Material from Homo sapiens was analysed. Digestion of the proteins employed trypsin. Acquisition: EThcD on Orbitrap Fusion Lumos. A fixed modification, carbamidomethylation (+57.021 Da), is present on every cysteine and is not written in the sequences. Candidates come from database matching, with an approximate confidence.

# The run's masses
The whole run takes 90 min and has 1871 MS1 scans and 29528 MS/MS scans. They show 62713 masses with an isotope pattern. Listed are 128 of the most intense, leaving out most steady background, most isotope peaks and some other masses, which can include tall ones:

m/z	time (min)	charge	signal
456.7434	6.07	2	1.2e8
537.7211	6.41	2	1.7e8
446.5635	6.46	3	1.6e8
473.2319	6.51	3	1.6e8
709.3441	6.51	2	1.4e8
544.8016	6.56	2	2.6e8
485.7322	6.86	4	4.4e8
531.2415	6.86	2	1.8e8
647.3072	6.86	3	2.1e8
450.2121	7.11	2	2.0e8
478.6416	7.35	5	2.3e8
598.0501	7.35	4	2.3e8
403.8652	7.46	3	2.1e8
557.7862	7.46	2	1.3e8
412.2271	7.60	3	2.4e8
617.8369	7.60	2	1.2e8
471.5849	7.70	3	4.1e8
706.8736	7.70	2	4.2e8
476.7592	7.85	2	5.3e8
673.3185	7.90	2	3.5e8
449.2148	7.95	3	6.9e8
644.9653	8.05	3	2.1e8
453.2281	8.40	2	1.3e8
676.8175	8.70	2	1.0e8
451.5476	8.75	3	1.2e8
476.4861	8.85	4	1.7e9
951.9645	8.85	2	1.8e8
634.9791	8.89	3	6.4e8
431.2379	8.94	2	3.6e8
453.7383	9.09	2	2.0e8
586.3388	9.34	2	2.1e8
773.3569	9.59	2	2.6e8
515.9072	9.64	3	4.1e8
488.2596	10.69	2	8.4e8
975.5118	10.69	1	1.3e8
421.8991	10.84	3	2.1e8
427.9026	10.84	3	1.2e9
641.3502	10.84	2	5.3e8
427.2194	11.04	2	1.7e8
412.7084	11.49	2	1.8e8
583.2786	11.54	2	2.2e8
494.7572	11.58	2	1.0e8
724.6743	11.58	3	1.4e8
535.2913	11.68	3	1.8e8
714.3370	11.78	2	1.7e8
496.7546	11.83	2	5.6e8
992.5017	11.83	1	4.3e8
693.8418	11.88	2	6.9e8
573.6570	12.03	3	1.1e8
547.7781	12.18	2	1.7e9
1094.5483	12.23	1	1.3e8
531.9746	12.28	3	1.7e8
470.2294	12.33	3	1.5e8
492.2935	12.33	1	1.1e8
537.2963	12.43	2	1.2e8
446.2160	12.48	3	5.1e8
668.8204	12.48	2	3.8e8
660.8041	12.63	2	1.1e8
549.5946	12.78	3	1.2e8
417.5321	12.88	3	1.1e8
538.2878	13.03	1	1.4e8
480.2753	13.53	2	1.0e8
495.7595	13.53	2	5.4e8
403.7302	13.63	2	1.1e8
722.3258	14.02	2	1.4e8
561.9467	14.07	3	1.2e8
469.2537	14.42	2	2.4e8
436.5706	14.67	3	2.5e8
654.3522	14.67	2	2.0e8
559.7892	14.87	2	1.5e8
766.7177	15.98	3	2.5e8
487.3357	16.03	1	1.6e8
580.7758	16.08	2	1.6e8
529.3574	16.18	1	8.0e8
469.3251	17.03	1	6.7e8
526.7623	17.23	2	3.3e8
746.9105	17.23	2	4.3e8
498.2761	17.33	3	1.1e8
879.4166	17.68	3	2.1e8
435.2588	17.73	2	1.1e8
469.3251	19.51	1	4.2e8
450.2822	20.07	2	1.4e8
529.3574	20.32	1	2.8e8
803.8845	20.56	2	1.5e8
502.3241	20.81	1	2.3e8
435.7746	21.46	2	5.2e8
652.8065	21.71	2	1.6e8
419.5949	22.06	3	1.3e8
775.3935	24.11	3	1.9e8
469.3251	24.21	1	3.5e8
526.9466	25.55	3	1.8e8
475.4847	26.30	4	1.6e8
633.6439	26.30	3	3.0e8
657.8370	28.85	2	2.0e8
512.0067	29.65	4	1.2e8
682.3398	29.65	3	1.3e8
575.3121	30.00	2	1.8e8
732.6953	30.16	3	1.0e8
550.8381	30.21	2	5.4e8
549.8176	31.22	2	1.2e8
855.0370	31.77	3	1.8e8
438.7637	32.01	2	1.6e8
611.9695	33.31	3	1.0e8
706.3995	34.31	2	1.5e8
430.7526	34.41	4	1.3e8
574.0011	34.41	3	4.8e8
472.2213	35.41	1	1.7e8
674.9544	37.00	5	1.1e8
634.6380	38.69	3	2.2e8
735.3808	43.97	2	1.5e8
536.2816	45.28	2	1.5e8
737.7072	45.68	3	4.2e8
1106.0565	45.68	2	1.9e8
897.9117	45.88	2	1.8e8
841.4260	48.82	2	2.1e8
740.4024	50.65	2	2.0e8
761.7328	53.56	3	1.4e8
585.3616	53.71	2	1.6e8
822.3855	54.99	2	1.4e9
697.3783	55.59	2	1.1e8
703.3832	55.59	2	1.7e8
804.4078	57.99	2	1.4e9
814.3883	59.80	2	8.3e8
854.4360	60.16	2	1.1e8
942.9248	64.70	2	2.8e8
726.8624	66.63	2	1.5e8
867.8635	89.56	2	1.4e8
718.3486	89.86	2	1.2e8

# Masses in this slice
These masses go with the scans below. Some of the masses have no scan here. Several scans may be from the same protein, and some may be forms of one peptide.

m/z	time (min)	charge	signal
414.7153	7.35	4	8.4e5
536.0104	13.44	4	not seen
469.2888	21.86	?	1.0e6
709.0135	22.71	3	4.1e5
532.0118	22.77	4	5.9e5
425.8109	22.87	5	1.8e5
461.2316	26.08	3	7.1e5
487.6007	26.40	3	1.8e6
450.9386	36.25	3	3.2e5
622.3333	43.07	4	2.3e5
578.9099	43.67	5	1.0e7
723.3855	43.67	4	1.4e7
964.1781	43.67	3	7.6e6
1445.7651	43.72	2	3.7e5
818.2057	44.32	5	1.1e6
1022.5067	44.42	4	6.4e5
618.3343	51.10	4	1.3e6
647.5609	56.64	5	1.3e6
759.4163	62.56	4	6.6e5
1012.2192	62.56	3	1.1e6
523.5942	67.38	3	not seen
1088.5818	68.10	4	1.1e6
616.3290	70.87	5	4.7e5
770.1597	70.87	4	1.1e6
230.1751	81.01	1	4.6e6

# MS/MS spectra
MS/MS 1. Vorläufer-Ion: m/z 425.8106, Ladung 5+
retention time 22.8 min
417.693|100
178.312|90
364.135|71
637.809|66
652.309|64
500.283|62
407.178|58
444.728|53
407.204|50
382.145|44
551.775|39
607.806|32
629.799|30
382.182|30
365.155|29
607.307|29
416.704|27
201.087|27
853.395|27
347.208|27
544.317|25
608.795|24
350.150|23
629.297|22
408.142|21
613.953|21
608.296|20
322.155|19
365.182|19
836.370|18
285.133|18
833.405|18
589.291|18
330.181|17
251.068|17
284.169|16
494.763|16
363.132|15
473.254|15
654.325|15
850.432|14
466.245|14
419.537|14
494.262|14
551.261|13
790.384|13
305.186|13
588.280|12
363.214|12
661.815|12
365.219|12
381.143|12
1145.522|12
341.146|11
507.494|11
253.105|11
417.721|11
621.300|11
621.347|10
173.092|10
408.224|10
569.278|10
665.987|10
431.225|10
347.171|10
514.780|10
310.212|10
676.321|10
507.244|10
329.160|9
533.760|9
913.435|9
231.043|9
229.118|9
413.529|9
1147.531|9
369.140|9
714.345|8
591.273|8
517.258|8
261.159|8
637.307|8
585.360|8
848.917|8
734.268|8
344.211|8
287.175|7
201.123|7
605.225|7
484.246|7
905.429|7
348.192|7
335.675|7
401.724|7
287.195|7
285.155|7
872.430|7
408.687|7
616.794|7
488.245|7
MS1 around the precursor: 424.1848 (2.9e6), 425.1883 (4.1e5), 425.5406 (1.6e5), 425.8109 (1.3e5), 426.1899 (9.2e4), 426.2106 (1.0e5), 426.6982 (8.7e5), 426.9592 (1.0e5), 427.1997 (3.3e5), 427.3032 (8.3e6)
Annotation: b4 285.16; z2 287.20; c5 431.23; c10++ 473.25; c6 488.25; z8++ 533.76; c12++ 588.28; c7 589.29; z9++ 591.27; c17+++ 613.95; c13++ 661.82; c18+++ 665.99; z5 676.32; c15++ 790.38
Interpretation: VGGAEGTKLDDDFKEMERK
Assignment confidence: 90%
Source protein: Endophilin-A1 (SH3GL2, Q99962)

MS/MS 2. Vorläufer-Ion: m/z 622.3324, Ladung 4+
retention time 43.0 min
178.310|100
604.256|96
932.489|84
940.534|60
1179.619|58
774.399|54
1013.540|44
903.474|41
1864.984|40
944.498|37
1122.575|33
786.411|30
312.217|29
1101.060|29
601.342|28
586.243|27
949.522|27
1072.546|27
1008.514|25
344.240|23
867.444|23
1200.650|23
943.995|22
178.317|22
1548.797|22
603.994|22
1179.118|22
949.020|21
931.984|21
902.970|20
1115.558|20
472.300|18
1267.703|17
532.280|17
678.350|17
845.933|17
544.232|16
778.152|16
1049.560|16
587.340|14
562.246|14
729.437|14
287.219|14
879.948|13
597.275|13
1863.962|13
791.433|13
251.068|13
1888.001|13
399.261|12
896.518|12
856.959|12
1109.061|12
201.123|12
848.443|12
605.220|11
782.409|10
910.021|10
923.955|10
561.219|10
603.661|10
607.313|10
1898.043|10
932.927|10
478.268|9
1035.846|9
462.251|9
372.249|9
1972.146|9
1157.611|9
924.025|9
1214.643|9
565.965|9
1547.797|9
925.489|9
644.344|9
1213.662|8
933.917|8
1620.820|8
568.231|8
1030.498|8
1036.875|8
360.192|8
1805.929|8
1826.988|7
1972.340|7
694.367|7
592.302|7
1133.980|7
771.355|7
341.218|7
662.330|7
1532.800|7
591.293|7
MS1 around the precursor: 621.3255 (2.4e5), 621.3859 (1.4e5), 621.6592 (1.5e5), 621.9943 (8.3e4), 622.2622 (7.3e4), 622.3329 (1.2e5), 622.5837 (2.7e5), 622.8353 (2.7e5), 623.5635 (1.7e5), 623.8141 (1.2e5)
Annotation: c2 287.22; c3 344.24; z4 462.25; c4 472.30; y4 478.27; b16+++ 565.97; z5 591.29; z5+H 592.30; c5 601.34; b17+++ 603.66; y5 607.31; z12++ 644.34; z6 662.33; y6 678.35; c6 729.44; z14++ 774.40; y14++ 782.41; c22+++ 786.41; y7 791.43; b16++ 848.44; c16++ 856.96; z17++ 879.95; b18-NH3++ 931.98; c9 940.53; z18++ 944.00; z18++ isotope 944.50; c18++ 949.02; c18++ isotope 949.52; z19++ 1008.51; c19++ 1013.54; z20++ 1072.55; z21++ 1101.06; y21++ 1109.06; c21++ 1122.58; c22++ 1179.12; c22++ isotope 1179.62; c11 1200.65; z14 1547.80; z14+H 1548.80; y15 1620.82; z18+H 1888.00
Interpretation: IRGQEKGPGYPQAEALLAEAM[+15.9949]LK
Assignment confidence: 99%
Source protein: Endophilin-A1 (SH3GL2, Q99962)

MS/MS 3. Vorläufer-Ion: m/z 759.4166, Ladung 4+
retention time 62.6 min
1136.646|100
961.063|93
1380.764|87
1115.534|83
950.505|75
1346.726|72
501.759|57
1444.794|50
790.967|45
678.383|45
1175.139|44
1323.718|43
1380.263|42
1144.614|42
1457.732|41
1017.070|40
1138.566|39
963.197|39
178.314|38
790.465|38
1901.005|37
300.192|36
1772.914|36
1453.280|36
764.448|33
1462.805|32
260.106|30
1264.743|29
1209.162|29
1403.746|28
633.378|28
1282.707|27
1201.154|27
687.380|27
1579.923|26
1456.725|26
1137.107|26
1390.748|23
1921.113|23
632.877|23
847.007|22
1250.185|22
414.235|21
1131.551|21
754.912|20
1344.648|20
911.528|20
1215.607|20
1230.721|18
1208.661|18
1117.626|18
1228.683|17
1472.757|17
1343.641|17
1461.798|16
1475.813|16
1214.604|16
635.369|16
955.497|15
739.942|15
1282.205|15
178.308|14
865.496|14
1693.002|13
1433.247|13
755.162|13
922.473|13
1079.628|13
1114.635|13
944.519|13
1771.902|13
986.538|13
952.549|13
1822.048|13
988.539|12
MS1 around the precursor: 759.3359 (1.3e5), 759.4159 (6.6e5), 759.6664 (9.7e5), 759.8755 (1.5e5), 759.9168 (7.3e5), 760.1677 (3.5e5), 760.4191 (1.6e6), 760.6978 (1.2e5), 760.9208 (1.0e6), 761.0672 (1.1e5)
Annotation: b2 260.11; y9++ 501.76; c11++ 632.88; c11++ isotope 633.38; b17+++ 635.37; b18+++ 678.38; z6 687.38; c13++ 739.94; prec-H2O++++ 754.91; prec-NH3++++ 755.16; c6 764.45; c14++ 790.47; c14++ isotope 790.97; c15++ 847.01; c7 865.50; c16++ 911.53; b8-NH3 944.52; z17++ 950.51; b17++ 952.55; c17++ 961.06; z26+++ 963.20; b18++ 1017.07; c9 1079.63; z10 1115.53; c20++ 1117.63; y10 1131.55; c10 1136.65; y21++ 1144.61; c21++ 1175.14; y22++ 1208.66; y22++ isotope 1209.16; z11 1214.60; z11+H 1215.61; z23++ 1250.19; c11 1264.74; c23++ 1282.21; c23++ isotope 1282.71; z24++ 1323.72; z12 1343.64; z12+H 1344.65; c24++ 1346.73; z25++ 1380.26; z25++ isotope 1380.76; c25++ 1403.75; c26++ 1453.28; z13 1456.73; z13+H 1457.73; y13 1472.76; c14 1579.92; c15 1693.00; z16 1771.90; z16+H 1772.91; c16 1822.05; z17+H 1901.01; c17 1921.11
Interpretation: MQIFVKTLTGKTITLEVEPSDTIENVK
Assignment confidence: 99%
Source protein: Ubiquitin-ribosomal protein eL40 fusion protein (UBA52, P62987) (or a close relative)

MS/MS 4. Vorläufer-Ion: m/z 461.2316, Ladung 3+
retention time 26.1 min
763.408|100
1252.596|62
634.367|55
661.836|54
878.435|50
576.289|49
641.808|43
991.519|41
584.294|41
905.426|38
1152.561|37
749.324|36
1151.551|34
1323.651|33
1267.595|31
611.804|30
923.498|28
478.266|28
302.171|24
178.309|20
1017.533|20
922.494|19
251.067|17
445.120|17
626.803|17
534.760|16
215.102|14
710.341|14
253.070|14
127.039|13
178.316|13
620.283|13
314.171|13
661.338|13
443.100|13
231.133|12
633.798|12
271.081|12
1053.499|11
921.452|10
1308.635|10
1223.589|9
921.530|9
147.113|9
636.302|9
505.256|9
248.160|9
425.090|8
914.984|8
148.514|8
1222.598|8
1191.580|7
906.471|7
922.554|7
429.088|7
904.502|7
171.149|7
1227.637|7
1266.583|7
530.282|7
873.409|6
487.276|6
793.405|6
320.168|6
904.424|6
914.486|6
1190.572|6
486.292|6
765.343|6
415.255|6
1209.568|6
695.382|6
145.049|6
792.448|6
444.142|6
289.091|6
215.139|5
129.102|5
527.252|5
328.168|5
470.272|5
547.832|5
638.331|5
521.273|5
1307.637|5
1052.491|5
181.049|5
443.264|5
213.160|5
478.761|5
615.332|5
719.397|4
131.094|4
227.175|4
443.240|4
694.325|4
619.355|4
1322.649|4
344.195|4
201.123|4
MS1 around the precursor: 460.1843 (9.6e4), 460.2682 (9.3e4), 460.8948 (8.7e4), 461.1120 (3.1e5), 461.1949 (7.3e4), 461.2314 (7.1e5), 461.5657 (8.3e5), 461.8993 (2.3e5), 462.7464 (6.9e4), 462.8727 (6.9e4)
Annotation: y1-H2O 129.10; z1 131.09; y1 147.11; b2 215.10; y2-NH3 231.13; y2 248.16; b3 314.17; c4 478.27; z4 505.26; y4 521.27; y8++ 534.76; y9++ 584.29; z5 620.28; c10++ 626.80; z10++ 633.80; c5 634.37; y5 636.30; y10++ 641.81; z6 749.32; c6 763.41; y6 765.34; c7 878.44; y7-NH3 904.42; z7 905.43; y7 921.45; c8 991.52; z8 1052.49; z8+H 1053.50; c9 1151.55; c9 isotope 1152.56; c10 1252.60; z10 1266.58; z10+H 1267.60
Interpretation: VDVFREDLCTK
Assignment confidence: 99%
Source protein: Proteasome activator complex subunit 1 (PSME1, Q06323)

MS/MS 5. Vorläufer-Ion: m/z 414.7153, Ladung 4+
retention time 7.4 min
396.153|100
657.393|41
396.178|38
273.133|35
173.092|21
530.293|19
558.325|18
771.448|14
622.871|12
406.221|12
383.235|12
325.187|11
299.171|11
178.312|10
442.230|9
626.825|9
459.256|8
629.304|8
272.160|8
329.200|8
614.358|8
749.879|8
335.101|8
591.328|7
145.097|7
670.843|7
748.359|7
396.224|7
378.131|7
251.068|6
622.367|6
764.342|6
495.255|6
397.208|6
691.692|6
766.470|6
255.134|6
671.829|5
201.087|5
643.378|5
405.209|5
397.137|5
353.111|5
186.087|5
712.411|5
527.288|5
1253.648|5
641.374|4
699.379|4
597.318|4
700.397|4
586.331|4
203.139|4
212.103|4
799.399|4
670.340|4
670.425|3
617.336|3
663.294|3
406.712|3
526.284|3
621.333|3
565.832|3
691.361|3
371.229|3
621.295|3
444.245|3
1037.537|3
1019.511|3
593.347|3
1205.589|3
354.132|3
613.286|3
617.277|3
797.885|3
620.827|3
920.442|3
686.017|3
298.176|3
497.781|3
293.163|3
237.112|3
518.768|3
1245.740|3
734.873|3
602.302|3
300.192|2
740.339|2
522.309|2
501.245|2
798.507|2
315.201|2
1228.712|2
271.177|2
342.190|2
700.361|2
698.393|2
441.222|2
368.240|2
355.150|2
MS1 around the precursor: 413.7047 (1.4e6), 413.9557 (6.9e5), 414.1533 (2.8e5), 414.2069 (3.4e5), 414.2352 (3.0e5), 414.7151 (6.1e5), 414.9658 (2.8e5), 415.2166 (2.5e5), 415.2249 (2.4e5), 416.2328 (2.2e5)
Annotation: a2 145.10; b2 173.09; z2 315.20; c4 405.21; y11+++ 495.26; z7++ 497.78; z9++ 626.83; c6 663.29; z10++ 670.34; c11++ 671.83; c12++ 749.88; c7 764.34; c8 920.44; c9 1019.51; c10 1205.59; z9+H 1253.65
Interpretation: TAQSEETRVWHRR
Assignment confidence: 90%
Source protein: Calcium/calmodulin-dependent protein kinase type II subunit alpha (CAMK2A, Q9UQM7)

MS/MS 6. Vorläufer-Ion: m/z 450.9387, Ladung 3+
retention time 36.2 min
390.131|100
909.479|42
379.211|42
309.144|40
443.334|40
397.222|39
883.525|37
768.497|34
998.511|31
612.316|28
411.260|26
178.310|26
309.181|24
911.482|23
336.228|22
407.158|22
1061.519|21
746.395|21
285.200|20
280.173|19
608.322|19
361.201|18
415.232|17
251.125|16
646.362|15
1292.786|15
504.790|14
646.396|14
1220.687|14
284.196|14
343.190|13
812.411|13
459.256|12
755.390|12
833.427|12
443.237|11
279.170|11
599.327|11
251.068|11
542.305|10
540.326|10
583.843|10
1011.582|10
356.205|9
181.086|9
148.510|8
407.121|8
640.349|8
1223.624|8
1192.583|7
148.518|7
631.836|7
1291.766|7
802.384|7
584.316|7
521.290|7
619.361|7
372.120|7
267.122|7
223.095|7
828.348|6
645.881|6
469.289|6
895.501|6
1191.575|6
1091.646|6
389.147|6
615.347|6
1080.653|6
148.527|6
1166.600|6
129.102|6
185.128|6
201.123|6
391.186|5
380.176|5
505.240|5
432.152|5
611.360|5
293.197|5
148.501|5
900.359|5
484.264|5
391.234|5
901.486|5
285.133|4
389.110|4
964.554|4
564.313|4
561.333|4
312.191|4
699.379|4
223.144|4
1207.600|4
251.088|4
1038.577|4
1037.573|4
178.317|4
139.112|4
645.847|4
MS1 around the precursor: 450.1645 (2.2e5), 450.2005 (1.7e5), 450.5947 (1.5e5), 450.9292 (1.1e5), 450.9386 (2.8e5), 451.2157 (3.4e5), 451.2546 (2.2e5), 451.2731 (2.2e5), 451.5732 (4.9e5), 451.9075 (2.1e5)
Annotation: y1-H2O 129.10; b2 185.13; c4 443.33; z4 469.29; y10++ 583.84; z5 584.32; c11++ 611.36; y11++ 619.36; c7 768.50; y7 812.41; c8 883.53; z8 909.48; c9 1011.58; z9 1037.57; z9+H 1038.58; y11-NH3 1220.69
Interpretation: LAIKLPDDQIPK
Assignment confidence: 99%
Source protein: ATP-dependent 6-phosphofructokinase, platelet type (PFKP, Q01813)

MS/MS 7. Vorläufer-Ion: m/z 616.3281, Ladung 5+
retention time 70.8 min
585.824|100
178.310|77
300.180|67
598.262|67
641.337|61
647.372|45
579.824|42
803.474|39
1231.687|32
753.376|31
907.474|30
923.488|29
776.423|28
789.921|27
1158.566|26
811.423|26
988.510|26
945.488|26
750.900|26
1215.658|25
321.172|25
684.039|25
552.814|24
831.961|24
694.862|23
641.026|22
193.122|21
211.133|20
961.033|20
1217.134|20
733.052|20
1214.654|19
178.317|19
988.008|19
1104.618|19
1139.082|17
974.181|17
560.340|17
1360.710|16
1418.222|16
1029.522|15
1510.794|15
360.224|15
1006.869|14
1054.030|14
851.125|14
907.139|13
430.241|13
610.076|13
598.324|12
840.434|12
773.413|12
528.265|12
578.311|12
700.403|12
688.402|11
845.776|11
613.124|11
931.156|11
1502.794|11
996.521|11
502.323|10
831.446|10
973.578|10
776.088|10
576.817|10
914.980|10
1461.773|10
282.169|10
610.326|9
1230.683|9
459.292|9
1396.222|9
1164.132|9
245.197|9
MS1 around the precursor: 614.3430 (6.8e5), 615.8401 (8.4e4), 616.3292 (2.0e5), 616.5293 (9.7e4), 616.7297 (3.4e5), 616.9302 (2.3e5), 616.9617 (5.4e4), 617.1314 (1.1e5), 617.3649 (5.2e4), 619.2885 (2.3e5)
Annotation: c2 245.20; y6++ 321.17; c3 360.22; y4 430.24; c4 459.29; z5 528.27; c10++ 552.81; c5 560.34; c17+++ 641.03; y6 641.34; c6 647.37; c18+++ 684.04; y12++ 694.86; z13++ 750.90; z7 753.38; c20+++ 776.09; c14++ 789.92; c7 803.47; z21+++ 811.42; z22+++ 840.43; y22+++ 845.78; c22+++ 851.13; z24+++ 907.14; z24+++ isotope 907.47; z16++ 923.49; z25+++ 945.49; c17++ 961.03; c9 973.58; c26+++ 974.18; z17++ 988.01; z17++ isotope 988.51; z9 1029.52; c10 1104.62; z10 1158.57
Interpretation: KVDVTSRAVMEIMTKTIEYLQPNPASR
Assignment confidence: 99%
Source protein: Endophilin-A1 (SH3GL2, Q99962)

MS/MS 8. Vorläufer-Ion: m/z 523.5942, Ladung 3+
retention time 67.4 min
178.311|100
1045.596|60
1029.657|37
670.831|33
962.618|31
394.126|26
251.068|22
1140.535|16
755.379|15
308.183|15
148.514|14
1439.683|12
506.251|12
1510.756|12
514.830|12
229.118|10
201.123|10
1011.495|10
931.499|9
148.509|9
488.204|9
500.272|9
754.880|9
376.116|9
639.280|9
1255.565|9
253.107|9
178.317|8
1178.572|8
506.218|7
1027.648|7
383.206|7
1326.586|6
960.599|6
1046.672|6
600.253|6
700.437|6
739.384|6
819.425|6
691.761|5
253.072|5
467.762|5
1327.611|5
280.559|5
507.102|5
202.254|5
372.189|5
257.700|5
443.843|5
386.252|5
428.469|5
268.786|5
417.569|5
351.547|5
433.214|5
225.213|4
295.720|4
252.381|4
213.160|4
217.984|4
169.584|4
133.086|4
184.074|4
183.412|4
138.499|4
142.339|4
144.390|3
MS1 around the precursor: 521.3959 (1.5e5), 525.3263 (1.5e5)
Annotation: a2 201.12; b2 229.12; c8++ 506.25; c5 639.28; y11++ 670.83; y7 819.43; z8 931.50; c8 1011.50; c9 1140.54; z10+H 1178.57; c10 1255.57; c12 1439.68
Interpretation: DLFDMKPFEDALK
Assignment confidence: 99%
Source protein: SHC-transforming protein 3 (SHC3, Q92529)

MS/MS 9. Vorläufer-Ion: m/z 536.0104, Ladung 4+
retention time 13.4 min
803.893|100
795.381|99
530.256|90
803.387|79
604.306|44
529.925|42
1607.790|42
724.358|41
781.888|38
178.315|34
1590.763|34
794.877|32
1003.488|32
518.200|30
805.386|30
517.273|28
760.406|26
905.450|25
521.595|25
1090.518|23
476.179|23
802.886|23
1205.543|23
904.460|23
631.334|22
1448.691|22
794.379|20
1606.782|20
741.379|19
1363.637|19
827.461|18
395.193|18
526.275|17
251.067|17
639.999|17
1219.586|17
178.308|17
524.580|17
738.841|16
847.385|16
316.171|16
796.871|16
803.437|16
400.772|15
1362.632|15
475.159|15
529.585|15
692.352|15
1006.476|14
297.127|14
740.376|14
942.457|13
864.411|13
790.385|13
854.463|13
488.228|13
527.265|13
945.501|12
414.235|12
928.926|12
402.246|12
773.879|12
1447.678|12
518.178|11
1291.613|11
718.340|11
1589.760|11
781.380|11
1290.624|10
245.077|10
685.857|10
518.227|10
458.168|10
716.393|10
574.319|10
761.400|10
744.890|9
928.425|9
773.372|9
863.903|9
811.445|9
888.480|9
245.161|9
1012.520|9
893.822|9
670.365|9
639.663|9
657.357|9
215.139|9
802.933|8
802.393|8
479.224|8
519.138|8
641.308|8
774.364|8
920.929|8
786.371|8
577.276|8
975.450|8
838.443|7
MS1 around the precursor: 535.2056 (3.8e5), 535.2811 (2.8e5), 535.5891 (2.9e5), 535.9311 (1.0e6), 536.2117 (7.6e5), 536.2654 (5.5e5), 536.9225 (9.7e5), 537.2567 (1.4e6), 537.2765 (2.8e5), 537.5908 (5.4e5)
Annotation: c15++ 790.39; c16++ 863.90; y14++ 864.41; z15++ 920.93; c17++ 928.43; c17++ isotope 928.93; c10 945.50; c18++ 1006.48
Interpretation: VGGAEGTKLDDDFKEM[+15.9949]ERK
Assignment confidence: 90%
Source protein: Endophilin-A1 (SH3GL2, Q99962)

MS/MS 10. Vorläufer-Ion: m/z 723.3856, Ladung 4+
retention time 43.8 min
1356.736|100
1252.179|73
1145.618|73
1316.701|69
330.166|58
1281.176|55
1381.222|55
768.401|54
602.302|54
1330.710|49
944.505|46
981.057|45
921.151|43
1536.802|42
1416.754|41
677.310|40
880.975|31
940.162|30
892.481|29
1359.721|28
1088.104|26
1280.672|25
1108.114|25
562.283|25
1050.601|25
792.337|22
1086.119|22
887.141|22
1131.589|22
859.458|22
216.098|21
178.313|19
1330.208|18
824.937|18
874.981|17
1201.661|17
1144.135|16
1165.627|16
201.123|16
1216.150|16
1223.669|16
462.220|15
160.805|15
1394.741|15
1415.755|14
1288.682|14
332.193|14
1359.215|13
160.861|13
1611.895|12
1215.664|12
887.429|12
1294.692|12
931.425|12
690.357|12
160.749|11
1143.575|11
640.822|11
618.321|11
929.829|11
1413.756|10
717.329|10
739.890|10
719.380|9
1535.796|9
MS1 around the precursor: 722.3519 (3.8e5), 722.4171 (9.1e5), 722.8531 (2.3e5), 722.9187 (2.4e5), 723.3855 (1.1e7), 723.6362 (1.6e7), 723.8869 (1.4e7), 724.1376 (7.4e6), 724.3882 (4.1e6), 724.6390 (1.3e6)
Annotation: b2 216.10; int VET 330.17; c3 332.19; y4 462.22; c5 562.28; z5 602.30; y5 618.32; z11++ 640.82; c6 677.31; z12++ 690.36; z6 717.33; z13++ 739.89; z14++ 768.40; c7 792.34; y15++ 824.94; y23+++ 859.46; c16++ 874.98; z16++ 880.98; z24+++ 887.14; y24+++ 892.48; c25+++ 921.15; z25+++ 929.83; z8 931.43; c18++ 981.06; z19++ 1050.60; c20++ 1088.10; z20++ 1108.11; c10 1131.59; z10 1143.58; c21++ 1145.62; z21++ 1165.63; z22++ 1216.15; c22++ 1223.67; c23++ 1252.18; z23++ 1280.67; z23++ isotope 1281.18; y23++ 1288.68; c24++ 1316.70; z24++ 1330.21; z24++ isotope 1330.71; c12 1356.74; c25++ 1381.22; c13 1413.76; z14 1535.80; z14+H 1536.80; c15 1611.90
Interpretation: SQVETDDLILKPGVVHVIDVDRGEEK
Assignment confidence: 99%
Source protein: Aquaporin-4 (AQP4, P55087)

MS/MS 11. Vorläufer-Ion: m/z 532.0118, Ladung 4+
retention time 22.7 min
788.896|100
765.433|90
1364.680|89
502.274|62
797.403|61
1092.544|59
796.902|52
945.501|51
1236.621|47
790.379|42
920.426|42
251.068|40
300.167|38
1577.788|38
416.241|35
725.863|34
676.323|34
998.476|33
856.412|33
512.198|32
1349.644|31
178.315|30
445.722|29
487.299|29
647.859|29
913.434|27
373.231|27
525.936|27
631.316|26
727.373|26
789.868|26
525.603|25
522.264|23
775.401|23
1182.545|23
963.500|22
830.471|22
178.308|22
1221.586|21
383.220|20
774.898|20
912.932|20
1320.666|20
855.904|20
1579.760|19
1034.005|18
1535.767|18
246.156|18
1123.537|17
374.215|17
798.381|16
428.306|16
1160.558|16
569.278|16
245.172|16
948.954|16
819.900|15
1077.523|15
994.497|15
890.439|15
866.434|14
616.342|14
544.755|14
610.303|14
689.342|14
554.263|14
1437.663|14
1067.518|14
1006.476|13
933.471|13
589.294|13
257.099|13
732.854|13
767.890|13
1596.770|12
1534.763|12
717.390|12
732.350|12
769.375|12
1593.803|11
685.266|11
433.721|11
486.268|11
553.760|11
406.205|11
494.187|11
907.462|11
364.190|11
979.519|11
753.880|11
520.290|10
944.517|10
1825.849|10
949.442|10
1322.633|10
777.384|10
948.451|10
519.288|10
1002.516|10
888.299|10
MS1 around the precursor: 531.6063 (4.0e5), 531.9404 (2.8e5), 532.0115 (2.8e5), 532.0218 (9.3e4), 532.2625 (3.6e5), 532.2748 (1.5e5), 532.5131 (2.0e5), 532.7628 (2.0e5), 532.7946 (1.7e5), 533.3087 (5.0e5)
Same neutral mass as scan 1, at another charge and at about the same time. The peaks in common include scan 1's c7, c15++ and z5.
Annotation: z3 416.24; b7-H2O 554.26; c7 589.29; z5 676.32; c8 717.39; c14++ 725.86; z12++ 769.38; y12++ 777.38; c15++ 790.38; z13++ 819.90; c9 830.47; c16++ 855.90; y14++ 856.41; z15++ 912.93; z15++ isotope 913.43; c17++ 920.43; c10 945.50; z16++ 948.45; z16++ isotope 948.95; c18++ 998.48; z8+H 1067.52; z9+H 1182.55; c13 1322.63; c15 1579.76
Interpretation: VGGAEGTKLDDDFKEMERK
Assignment confidence: 99%
Source protein: Endophilin-A1 (SH3GL2, Q99962)

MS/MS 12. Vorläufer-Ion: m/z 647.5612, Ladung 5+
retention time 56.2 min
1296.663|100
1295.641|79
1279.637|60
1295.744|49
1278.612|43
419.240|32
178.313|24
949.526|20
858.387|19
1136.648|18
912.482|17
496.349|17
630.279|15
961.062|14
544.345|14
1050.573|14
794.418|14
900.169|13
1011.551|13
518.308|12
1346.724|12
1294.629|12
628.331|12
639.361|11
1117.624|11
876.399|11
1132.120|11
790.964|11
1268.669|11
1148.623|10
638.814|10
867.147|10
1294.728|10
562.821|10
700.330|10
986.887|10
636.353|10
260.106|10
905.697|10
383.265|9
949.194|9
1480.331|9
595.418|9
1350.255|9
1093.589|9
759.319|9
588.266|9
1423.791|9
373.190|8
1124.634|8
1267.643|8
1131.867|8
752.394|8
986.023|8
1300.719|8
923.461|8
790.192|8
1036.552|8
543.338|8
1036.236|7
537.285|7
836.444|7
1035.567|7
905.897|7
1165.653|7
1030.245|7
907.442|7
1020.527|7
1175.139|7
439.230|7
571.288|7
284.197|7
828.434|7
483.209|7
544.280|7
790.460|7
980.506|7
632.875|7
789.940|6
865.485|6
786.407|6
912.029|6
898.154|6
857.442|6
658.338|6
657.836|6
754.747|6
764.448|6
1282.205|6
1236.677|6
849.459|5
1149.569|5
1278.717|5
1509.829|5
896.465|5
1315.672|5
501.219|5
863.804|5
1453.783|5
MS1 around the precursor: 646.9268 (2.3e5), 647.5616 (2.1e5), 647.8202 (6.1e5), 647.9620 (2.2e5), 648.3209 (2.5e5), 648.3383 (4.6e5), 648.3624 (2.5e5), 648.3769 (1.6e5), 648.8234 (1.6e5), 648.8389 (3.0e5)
Compared with scan 3, the neutral mass is about 199.13 Da heavier. Shared peaks include scan 3's c10, c11++, c14++, c17++, c20++, c21++, c23++ and c24++.
Annotation: b2 260.11; b3 373.19; c4 537.29; z5 543.34; y10-NH3++ 544.28; z5+H 544.35; c11++ 632.88; c5 636.35; z12++ 657.84; z12++ isotope 658.34; c6 764.45; c14++ 790.46; c14++ isotope 790.96; z15++ 828.43; y15++ 836.44; b23+++ 849.46; z24+++ 867.15; c24+++ 898.15; z25+++ 900.17; z26+++ 949.19; z26+++ isotope 949.53; c17++ 961.06; z18++ 986.02; z27+++ 986.89; c28+++ 1035.57; c20++ 1117.62; c10 1136.65; c21++ 1175.14; c23++ 1282.21; z12+H 1315.67; c24++ 1346.72
Interpretation: MQIFVKTLTGKTITLEVEPSDTIENVKAK
Assignment confidence: 99%
Source protein: Ubiquitin-ribosomal protein eL40 fusion protein (UBA52, P62987) (or a close relative)
Probable co-eluting peptide: MALDIEIATYR [z=2] - y3 439.23; y6 752.39; b7 786.41; b8 857.44; y8 980.51; y9 1093.59

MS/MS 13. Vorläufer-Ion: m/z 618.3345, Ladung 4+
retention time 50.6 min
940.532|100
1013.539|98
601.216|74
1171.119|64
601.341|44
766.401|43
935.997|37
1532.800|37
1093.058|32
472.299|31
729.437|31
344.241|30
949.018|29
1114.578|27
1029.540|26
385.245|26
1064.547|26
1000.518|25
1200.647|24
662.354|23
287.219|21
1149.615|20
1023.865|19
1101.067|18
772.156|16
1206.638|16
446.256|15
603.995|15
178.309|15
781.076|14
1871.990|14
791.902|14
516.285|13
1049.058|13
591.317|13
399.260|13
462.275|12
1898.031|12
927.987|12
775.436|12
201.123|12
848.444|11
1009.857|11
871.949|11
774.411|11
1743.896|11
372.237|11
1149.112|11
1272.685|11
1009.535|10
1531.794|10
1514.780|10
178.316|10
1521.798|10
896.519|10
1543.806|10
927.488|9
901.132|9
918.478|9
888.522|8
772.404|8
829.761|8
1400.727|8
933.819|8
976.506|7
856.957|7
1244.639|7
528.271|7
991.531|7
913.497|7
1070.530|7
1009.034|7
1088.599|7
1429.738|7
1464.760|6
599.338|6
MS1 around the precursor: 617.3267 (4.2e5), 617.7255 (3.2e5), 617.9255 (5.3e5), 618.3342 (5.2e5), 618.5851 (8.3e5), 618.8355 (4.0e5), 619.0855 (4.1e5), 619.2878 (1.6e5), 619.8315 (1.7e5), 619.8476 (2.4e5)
Against scan 2, this peptide measures about 15.99 Da lighter. Recurring here: that scan's c4, c5, c6, c9, c11, c16++, c18++ and c19++. Shifted by that mass, divided by the ion's charge: scan 2's c21++ to 1114.58, c22++ to 1171.12, c22+++ to 781.08, y4 to 462.28, y5 to 591.32.
Annotation: c2 287.22; c3 344.24; z4 446.26; y4 462.28; c4 472.30; b15+++ 528.27; y5 591.32; c5 601.34; y6 662.35; c6 729.44; z14++ 766.40; y14++ 774.41; y7 775.44; c22+++ 781.08; b15++ 791.90; b16++ 848.44; c16++ 856.96; z17++ 871.95; y8 888.52; c17++ 913.50; z18++ 936.00; c9 940.53; c18++ 949.02; z19++ 1000.52; c19++ 1013.54; c20++ 1049.06; z20++ 1064.55; y10 1088.60; z21++ 1093.06; y21++ 1101.07; c21++ 1114.58; c22++ 1171.12; c11 1200.65; z12+H 1272.69; z14 1531.79; z14+H 1532.80; z17+H 1743.90; z18+H 1871.99
Interpretation: IRGQEKGPGYPQAEALLAEAMLK
Assignment confidence: 99%
Source protein: Endophilin-A1 (SH3GL2, Q99962)

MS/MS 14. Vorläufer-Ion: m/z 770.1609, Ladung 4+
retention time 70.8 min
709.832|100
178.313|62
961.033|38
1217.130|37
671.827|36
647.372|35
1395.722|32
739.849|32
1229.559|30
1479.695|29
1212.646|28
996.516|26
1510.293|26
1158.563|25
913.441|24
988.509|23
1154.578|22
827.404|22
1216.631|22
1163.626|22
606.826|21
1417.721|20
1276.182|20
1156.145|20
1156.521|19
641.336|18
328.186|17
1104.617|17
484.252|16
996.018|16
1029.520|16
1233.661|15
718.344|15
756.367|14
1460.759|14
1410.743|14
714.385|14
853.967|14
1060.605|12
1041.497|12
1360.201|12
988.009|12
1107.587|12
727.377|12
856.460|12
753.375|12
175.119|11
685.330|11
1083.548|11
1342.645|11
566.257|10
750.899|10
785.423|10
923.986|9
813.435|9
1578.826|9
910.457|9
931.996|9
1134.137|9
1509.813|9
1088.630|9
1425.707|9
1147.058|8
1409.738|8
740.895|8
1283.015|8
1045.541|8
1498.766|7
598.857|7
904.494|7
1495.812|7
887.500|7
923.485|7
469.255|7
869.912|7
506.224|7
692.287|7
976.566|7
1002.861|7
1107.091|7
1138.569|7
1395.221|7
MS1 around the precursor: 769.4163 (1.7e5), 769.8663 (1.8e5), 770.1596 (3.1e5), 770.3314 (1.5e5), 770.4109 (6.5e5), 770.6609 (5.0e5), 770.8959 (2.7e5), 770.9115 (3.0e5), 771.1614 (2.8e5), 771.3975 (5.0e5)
Same neutral mass as scan 7, at another charge and at about the same time. The peaks in common include scan 7's c17++, y6, z7, z9, z10, z13++, z16++ and z17++.
Annotation: y1 175.12; y6 641.34; c6 647.37; z13++ 750.90; z7 753.38; c15++ 853.97; c16++ 904.49; z16++ 923.49; z16++ isotope 923.99; c17++ 961.03; z17++ 988.01; z17++ isotope 988.51; y17++ 996.02; y17++ isotope 996.52; z9 1029.52; y9 1045.54; c10 1104.62; c19++ 1107.09; c19++ isotope 1107.59; z20++ 1138.57; z10 1158.56; c20++ 1163.63; b11 1216.63; c11 1233.66; c22++ 1276.18; z24++ 1360.20; z25++ 1417.72; b13 1460.76; c14 1578.83
Interpretation: KVDVTSRAVMEIMTKTIEYLQPNPASR
Assignment confidence: 99%
Source protein: Endophilin-A1 (SH3GL2, Q99962)
Probable co-eluting peptide: VVIGMDVAASEFFR [z=2] - y3 469.26; y5 685.33; b7 714.39; y6 756.37; b8 785.42; y7 827.40; b9 856.46; y9 1041.50; y11 1229.56; y12 1342.65

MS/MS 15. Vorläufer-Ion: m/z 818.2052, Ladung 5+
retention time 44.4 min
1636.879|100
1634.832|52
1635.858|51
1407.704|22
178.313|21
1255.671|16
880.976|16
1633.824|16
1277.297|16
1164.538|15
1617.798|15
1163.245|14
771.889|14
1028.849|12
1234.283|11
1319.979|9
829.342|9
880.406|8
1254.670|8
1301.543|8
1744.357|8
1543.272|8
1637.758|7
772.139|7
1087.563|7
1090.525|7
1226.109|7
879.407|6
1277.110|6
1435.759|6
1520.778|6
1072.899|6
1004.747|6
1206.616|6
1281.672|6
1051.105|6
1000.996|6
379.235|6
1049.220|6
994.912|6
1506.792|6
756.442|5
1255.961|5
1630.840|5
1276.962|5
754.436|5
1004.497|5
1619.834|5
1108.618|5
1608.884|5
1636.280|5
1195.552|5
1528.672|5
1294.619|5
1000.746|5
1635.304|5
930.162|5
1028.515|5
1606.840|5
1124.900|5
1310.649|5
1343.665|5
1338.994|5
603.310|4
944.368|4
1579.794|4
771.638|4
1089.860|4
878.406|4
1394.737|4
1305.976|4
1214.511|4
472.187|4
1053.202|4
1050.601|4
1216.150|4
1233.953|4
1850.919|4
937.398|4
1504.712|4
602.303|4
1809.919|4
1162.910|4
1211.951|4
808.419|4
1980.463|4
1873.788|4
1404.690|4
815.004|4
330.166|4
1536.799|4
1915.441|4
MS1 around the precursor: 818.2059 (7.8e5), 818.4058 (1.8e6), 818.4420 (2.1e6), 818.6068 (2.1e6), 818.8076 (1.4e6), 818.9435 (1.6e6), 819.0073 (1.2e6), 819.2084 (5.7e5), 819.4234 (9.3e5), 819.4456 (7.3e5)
Against scan 10, this peptide measures about 1196.48 Da heavier. Recurring here: that scan's z5, z16++, z19++ and z22++. Shifted by that mass, divided by the ion's charge: scan 10's c3 to 1528.67 (c13 here), c6 to 1873.79 (c16 here), c25+++ to 1319.98 (c35+++ here).
Annotation: c4 472.19; z5 602.30; z5+H 603.31; c7 829.34; z16++ 880.98; c16++ 937.40; c8 944.37; c17++ 994.91; z19++ 1050.60; z19++ isotope 1051.11; c28+++ 1053.20; c31+++ 1162.91; c31+++ isotope 1163.25; c20++ 1164.54; c10 1214.51; z22++ 1216.15; c33+++ 1233.95; c33+++ isotope 1234.28; c34+++ 1276.96; c22++ 1277.11; c34+++ isotope 1277.30; c11 1301.54; c35+++ 1319.98; c25++ 1404.69; c13 1528.67; z14+H 1536.80; c16 1873.79
Interpretation: GSYM[+15.9949]EVEDNRSQVETDDLILKPGVVHVIDVDRGEEK
Assignment confidence: 99%
Source protein: Aquaporin-4 (AQP4, P55087)

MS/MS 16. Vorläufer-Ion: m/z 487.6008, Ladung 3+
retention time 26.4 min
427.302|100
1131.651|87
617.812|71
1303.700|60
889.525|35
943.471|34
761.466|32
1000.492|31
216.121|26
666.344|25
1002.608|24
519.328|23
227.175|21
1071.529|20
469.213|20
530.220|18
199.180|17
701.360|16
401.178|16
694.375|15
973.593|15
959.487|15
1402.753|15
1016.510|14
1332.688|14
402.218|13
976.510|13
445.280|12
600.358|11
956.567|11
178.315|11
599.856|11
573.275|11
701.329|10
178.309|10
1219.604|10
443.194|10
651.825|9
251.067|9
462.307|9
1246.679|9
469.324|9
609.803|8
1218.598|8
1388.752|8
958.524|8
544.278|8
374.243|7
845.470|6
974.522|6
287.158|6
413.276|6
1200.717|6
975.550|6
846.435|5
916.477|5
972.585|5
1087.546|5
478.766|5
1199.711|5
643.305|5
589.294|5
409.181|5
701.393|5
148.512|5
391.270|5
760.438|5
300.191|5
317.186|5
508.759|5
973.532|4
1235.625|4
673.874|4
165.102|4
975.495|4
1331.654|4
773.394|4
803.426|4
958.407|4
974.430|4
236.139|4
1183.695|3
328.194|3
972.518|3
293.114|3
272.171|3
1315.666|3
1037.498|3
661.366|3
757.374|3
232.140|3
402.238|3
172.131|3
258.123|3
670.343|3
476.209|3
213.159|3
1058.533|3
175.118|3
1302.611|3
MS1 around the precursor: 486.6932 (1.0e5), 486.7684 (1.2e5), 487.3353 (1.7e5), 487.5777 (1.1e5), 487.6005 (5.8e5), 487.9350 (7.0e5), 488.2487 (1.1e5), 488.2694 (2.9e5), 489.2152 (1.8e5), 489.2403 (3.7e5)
Annotation: y1 175.12; a2 199.18; z2 216.12; b2 227.18; y2 232.14; b3 374.24; c3 391.27; b4 445.28; c4 462.31; y4 476.21; y8++ 508.76; c5 519.33; y9++ 544.28; z5 573.28; y5 589.29; z10++ 609.80; y10++ 617.81; z11++ 666.34; z6 701.33; c6 761.47; c7 889.53; z7 943.47; y7 959.49; z8 1000.49; c8 1002.61; y8 1016.51; z9 1071.53; y9 1087.55; c9 1131.65; z10 1218.60; z10+H 1219.60; c10 1246.68; c11 1303.70; z11+H 1332.69
Interpretation: LIFAGK[+114.0429]QLEDGR
Assignment confidence: 99%
Source protein: Ubiquitin-ribosomal protein eL40 fusion protein (UBA52, P62987) (or a close relative)

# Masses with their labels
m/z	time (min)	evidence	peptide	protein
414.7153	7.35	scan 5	TAQSEETRVWHRR	CAMK2A
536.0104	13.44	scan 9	VGGAEGTKLDDDFKEM[+15.9949]ERK	SH3GL2
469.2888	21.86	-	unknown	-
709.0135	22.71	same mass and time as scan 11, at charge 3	VGGAEGTKLDDDFKEMERK	SH3GL2
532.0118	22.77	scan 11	VGGAEGTKLDDDFKEMERK	SH3GL2
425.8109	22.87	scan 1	VGGAEGTKLDDDFKEMERK	SH3GL2
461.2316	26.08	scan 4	VDVFREDLCTK	PSME1
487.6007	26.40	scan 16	LIFAGK[+114.0429]QLEDGR	UBA52 (or a close relative)
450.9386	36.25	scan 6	LAIKLPDDQIPK	PFKP
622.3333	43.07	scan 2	IRGQEKGPGYPQAEALLAEAM[+15.9949]LK	SH3GL2
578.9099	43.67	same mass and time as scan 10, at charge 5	SQVETDDLILKPGVVHVIDVDRGEEK	AQP4
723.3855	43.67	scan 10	SQVETDDLILKPGVVHVIDVDRGEEK	AQP4
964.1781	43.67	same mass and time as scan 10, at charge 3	SQVETDDLILKPGVVHVIDVDRGEEK	AQP4
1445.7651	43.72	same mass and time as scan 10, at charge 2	SQVETDDLILKPGVVHVIDVDRGEEK	AQP4
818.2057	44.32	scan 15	GSYM[+15.9949]EVEDNRSQVETDDLILKPGVVHVIDVDRGEEK	AQP4
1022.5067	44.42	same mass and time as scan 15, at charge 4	GSYM[+15.9949]EVEDNRSQVETDDLILKPGVVHVIDVDRGEEK	AQP4
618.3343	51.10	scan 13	IRGQEKGPGYPQAEALLAEAMLK	SH3GL2
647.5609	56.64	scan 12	MQIFVKTLTGKTITLEVEPSDTIENVKAK	UBA52 (or a close relative)
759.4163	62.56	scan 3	MQIFVKTLTGKTITLEVEPSDTIENVK	UBA52 (or a close relative)
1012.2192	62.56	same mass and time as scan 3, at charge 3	MQIFVKTLTGKTITLEVEPSDTIENVK	UBA52 (or a close relative)
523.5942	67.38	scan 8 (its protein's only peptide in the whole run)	DLFDMKPFEDALK	SHC3 (rests on one peptide)
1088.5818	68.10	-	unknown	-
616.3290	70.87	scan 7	KVDVTSRAVMEIMTKTIEYLQPNPASR	SH3GL2
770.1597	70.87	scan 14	KVDVTSRAVMEIMTKTIEYLQPNPASR	SH3GL2
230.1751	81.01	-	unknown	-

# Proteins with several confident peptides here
- Scans 1, 2, 7, 9, 11, 13 and 14: 3 peptides of Endophilin-A1 (SH3GL2, Q99962). These scans cover residues 21-65 and 77-99 of its 352 residues.
- Scans 3, 12 and 16: 3 peptides of Ubiquitin-ribosomal protein eL40 fusion protein (UBA52, P62987). These scans cover residues 1-29 and 43-54 of its 128 residues. Each could also come from a close relative.
- Scans 10 and 15: 2 peptides of Aquaporin-4 (AQP4, P55087). These scans cover residues 275-310 of its 323 residues.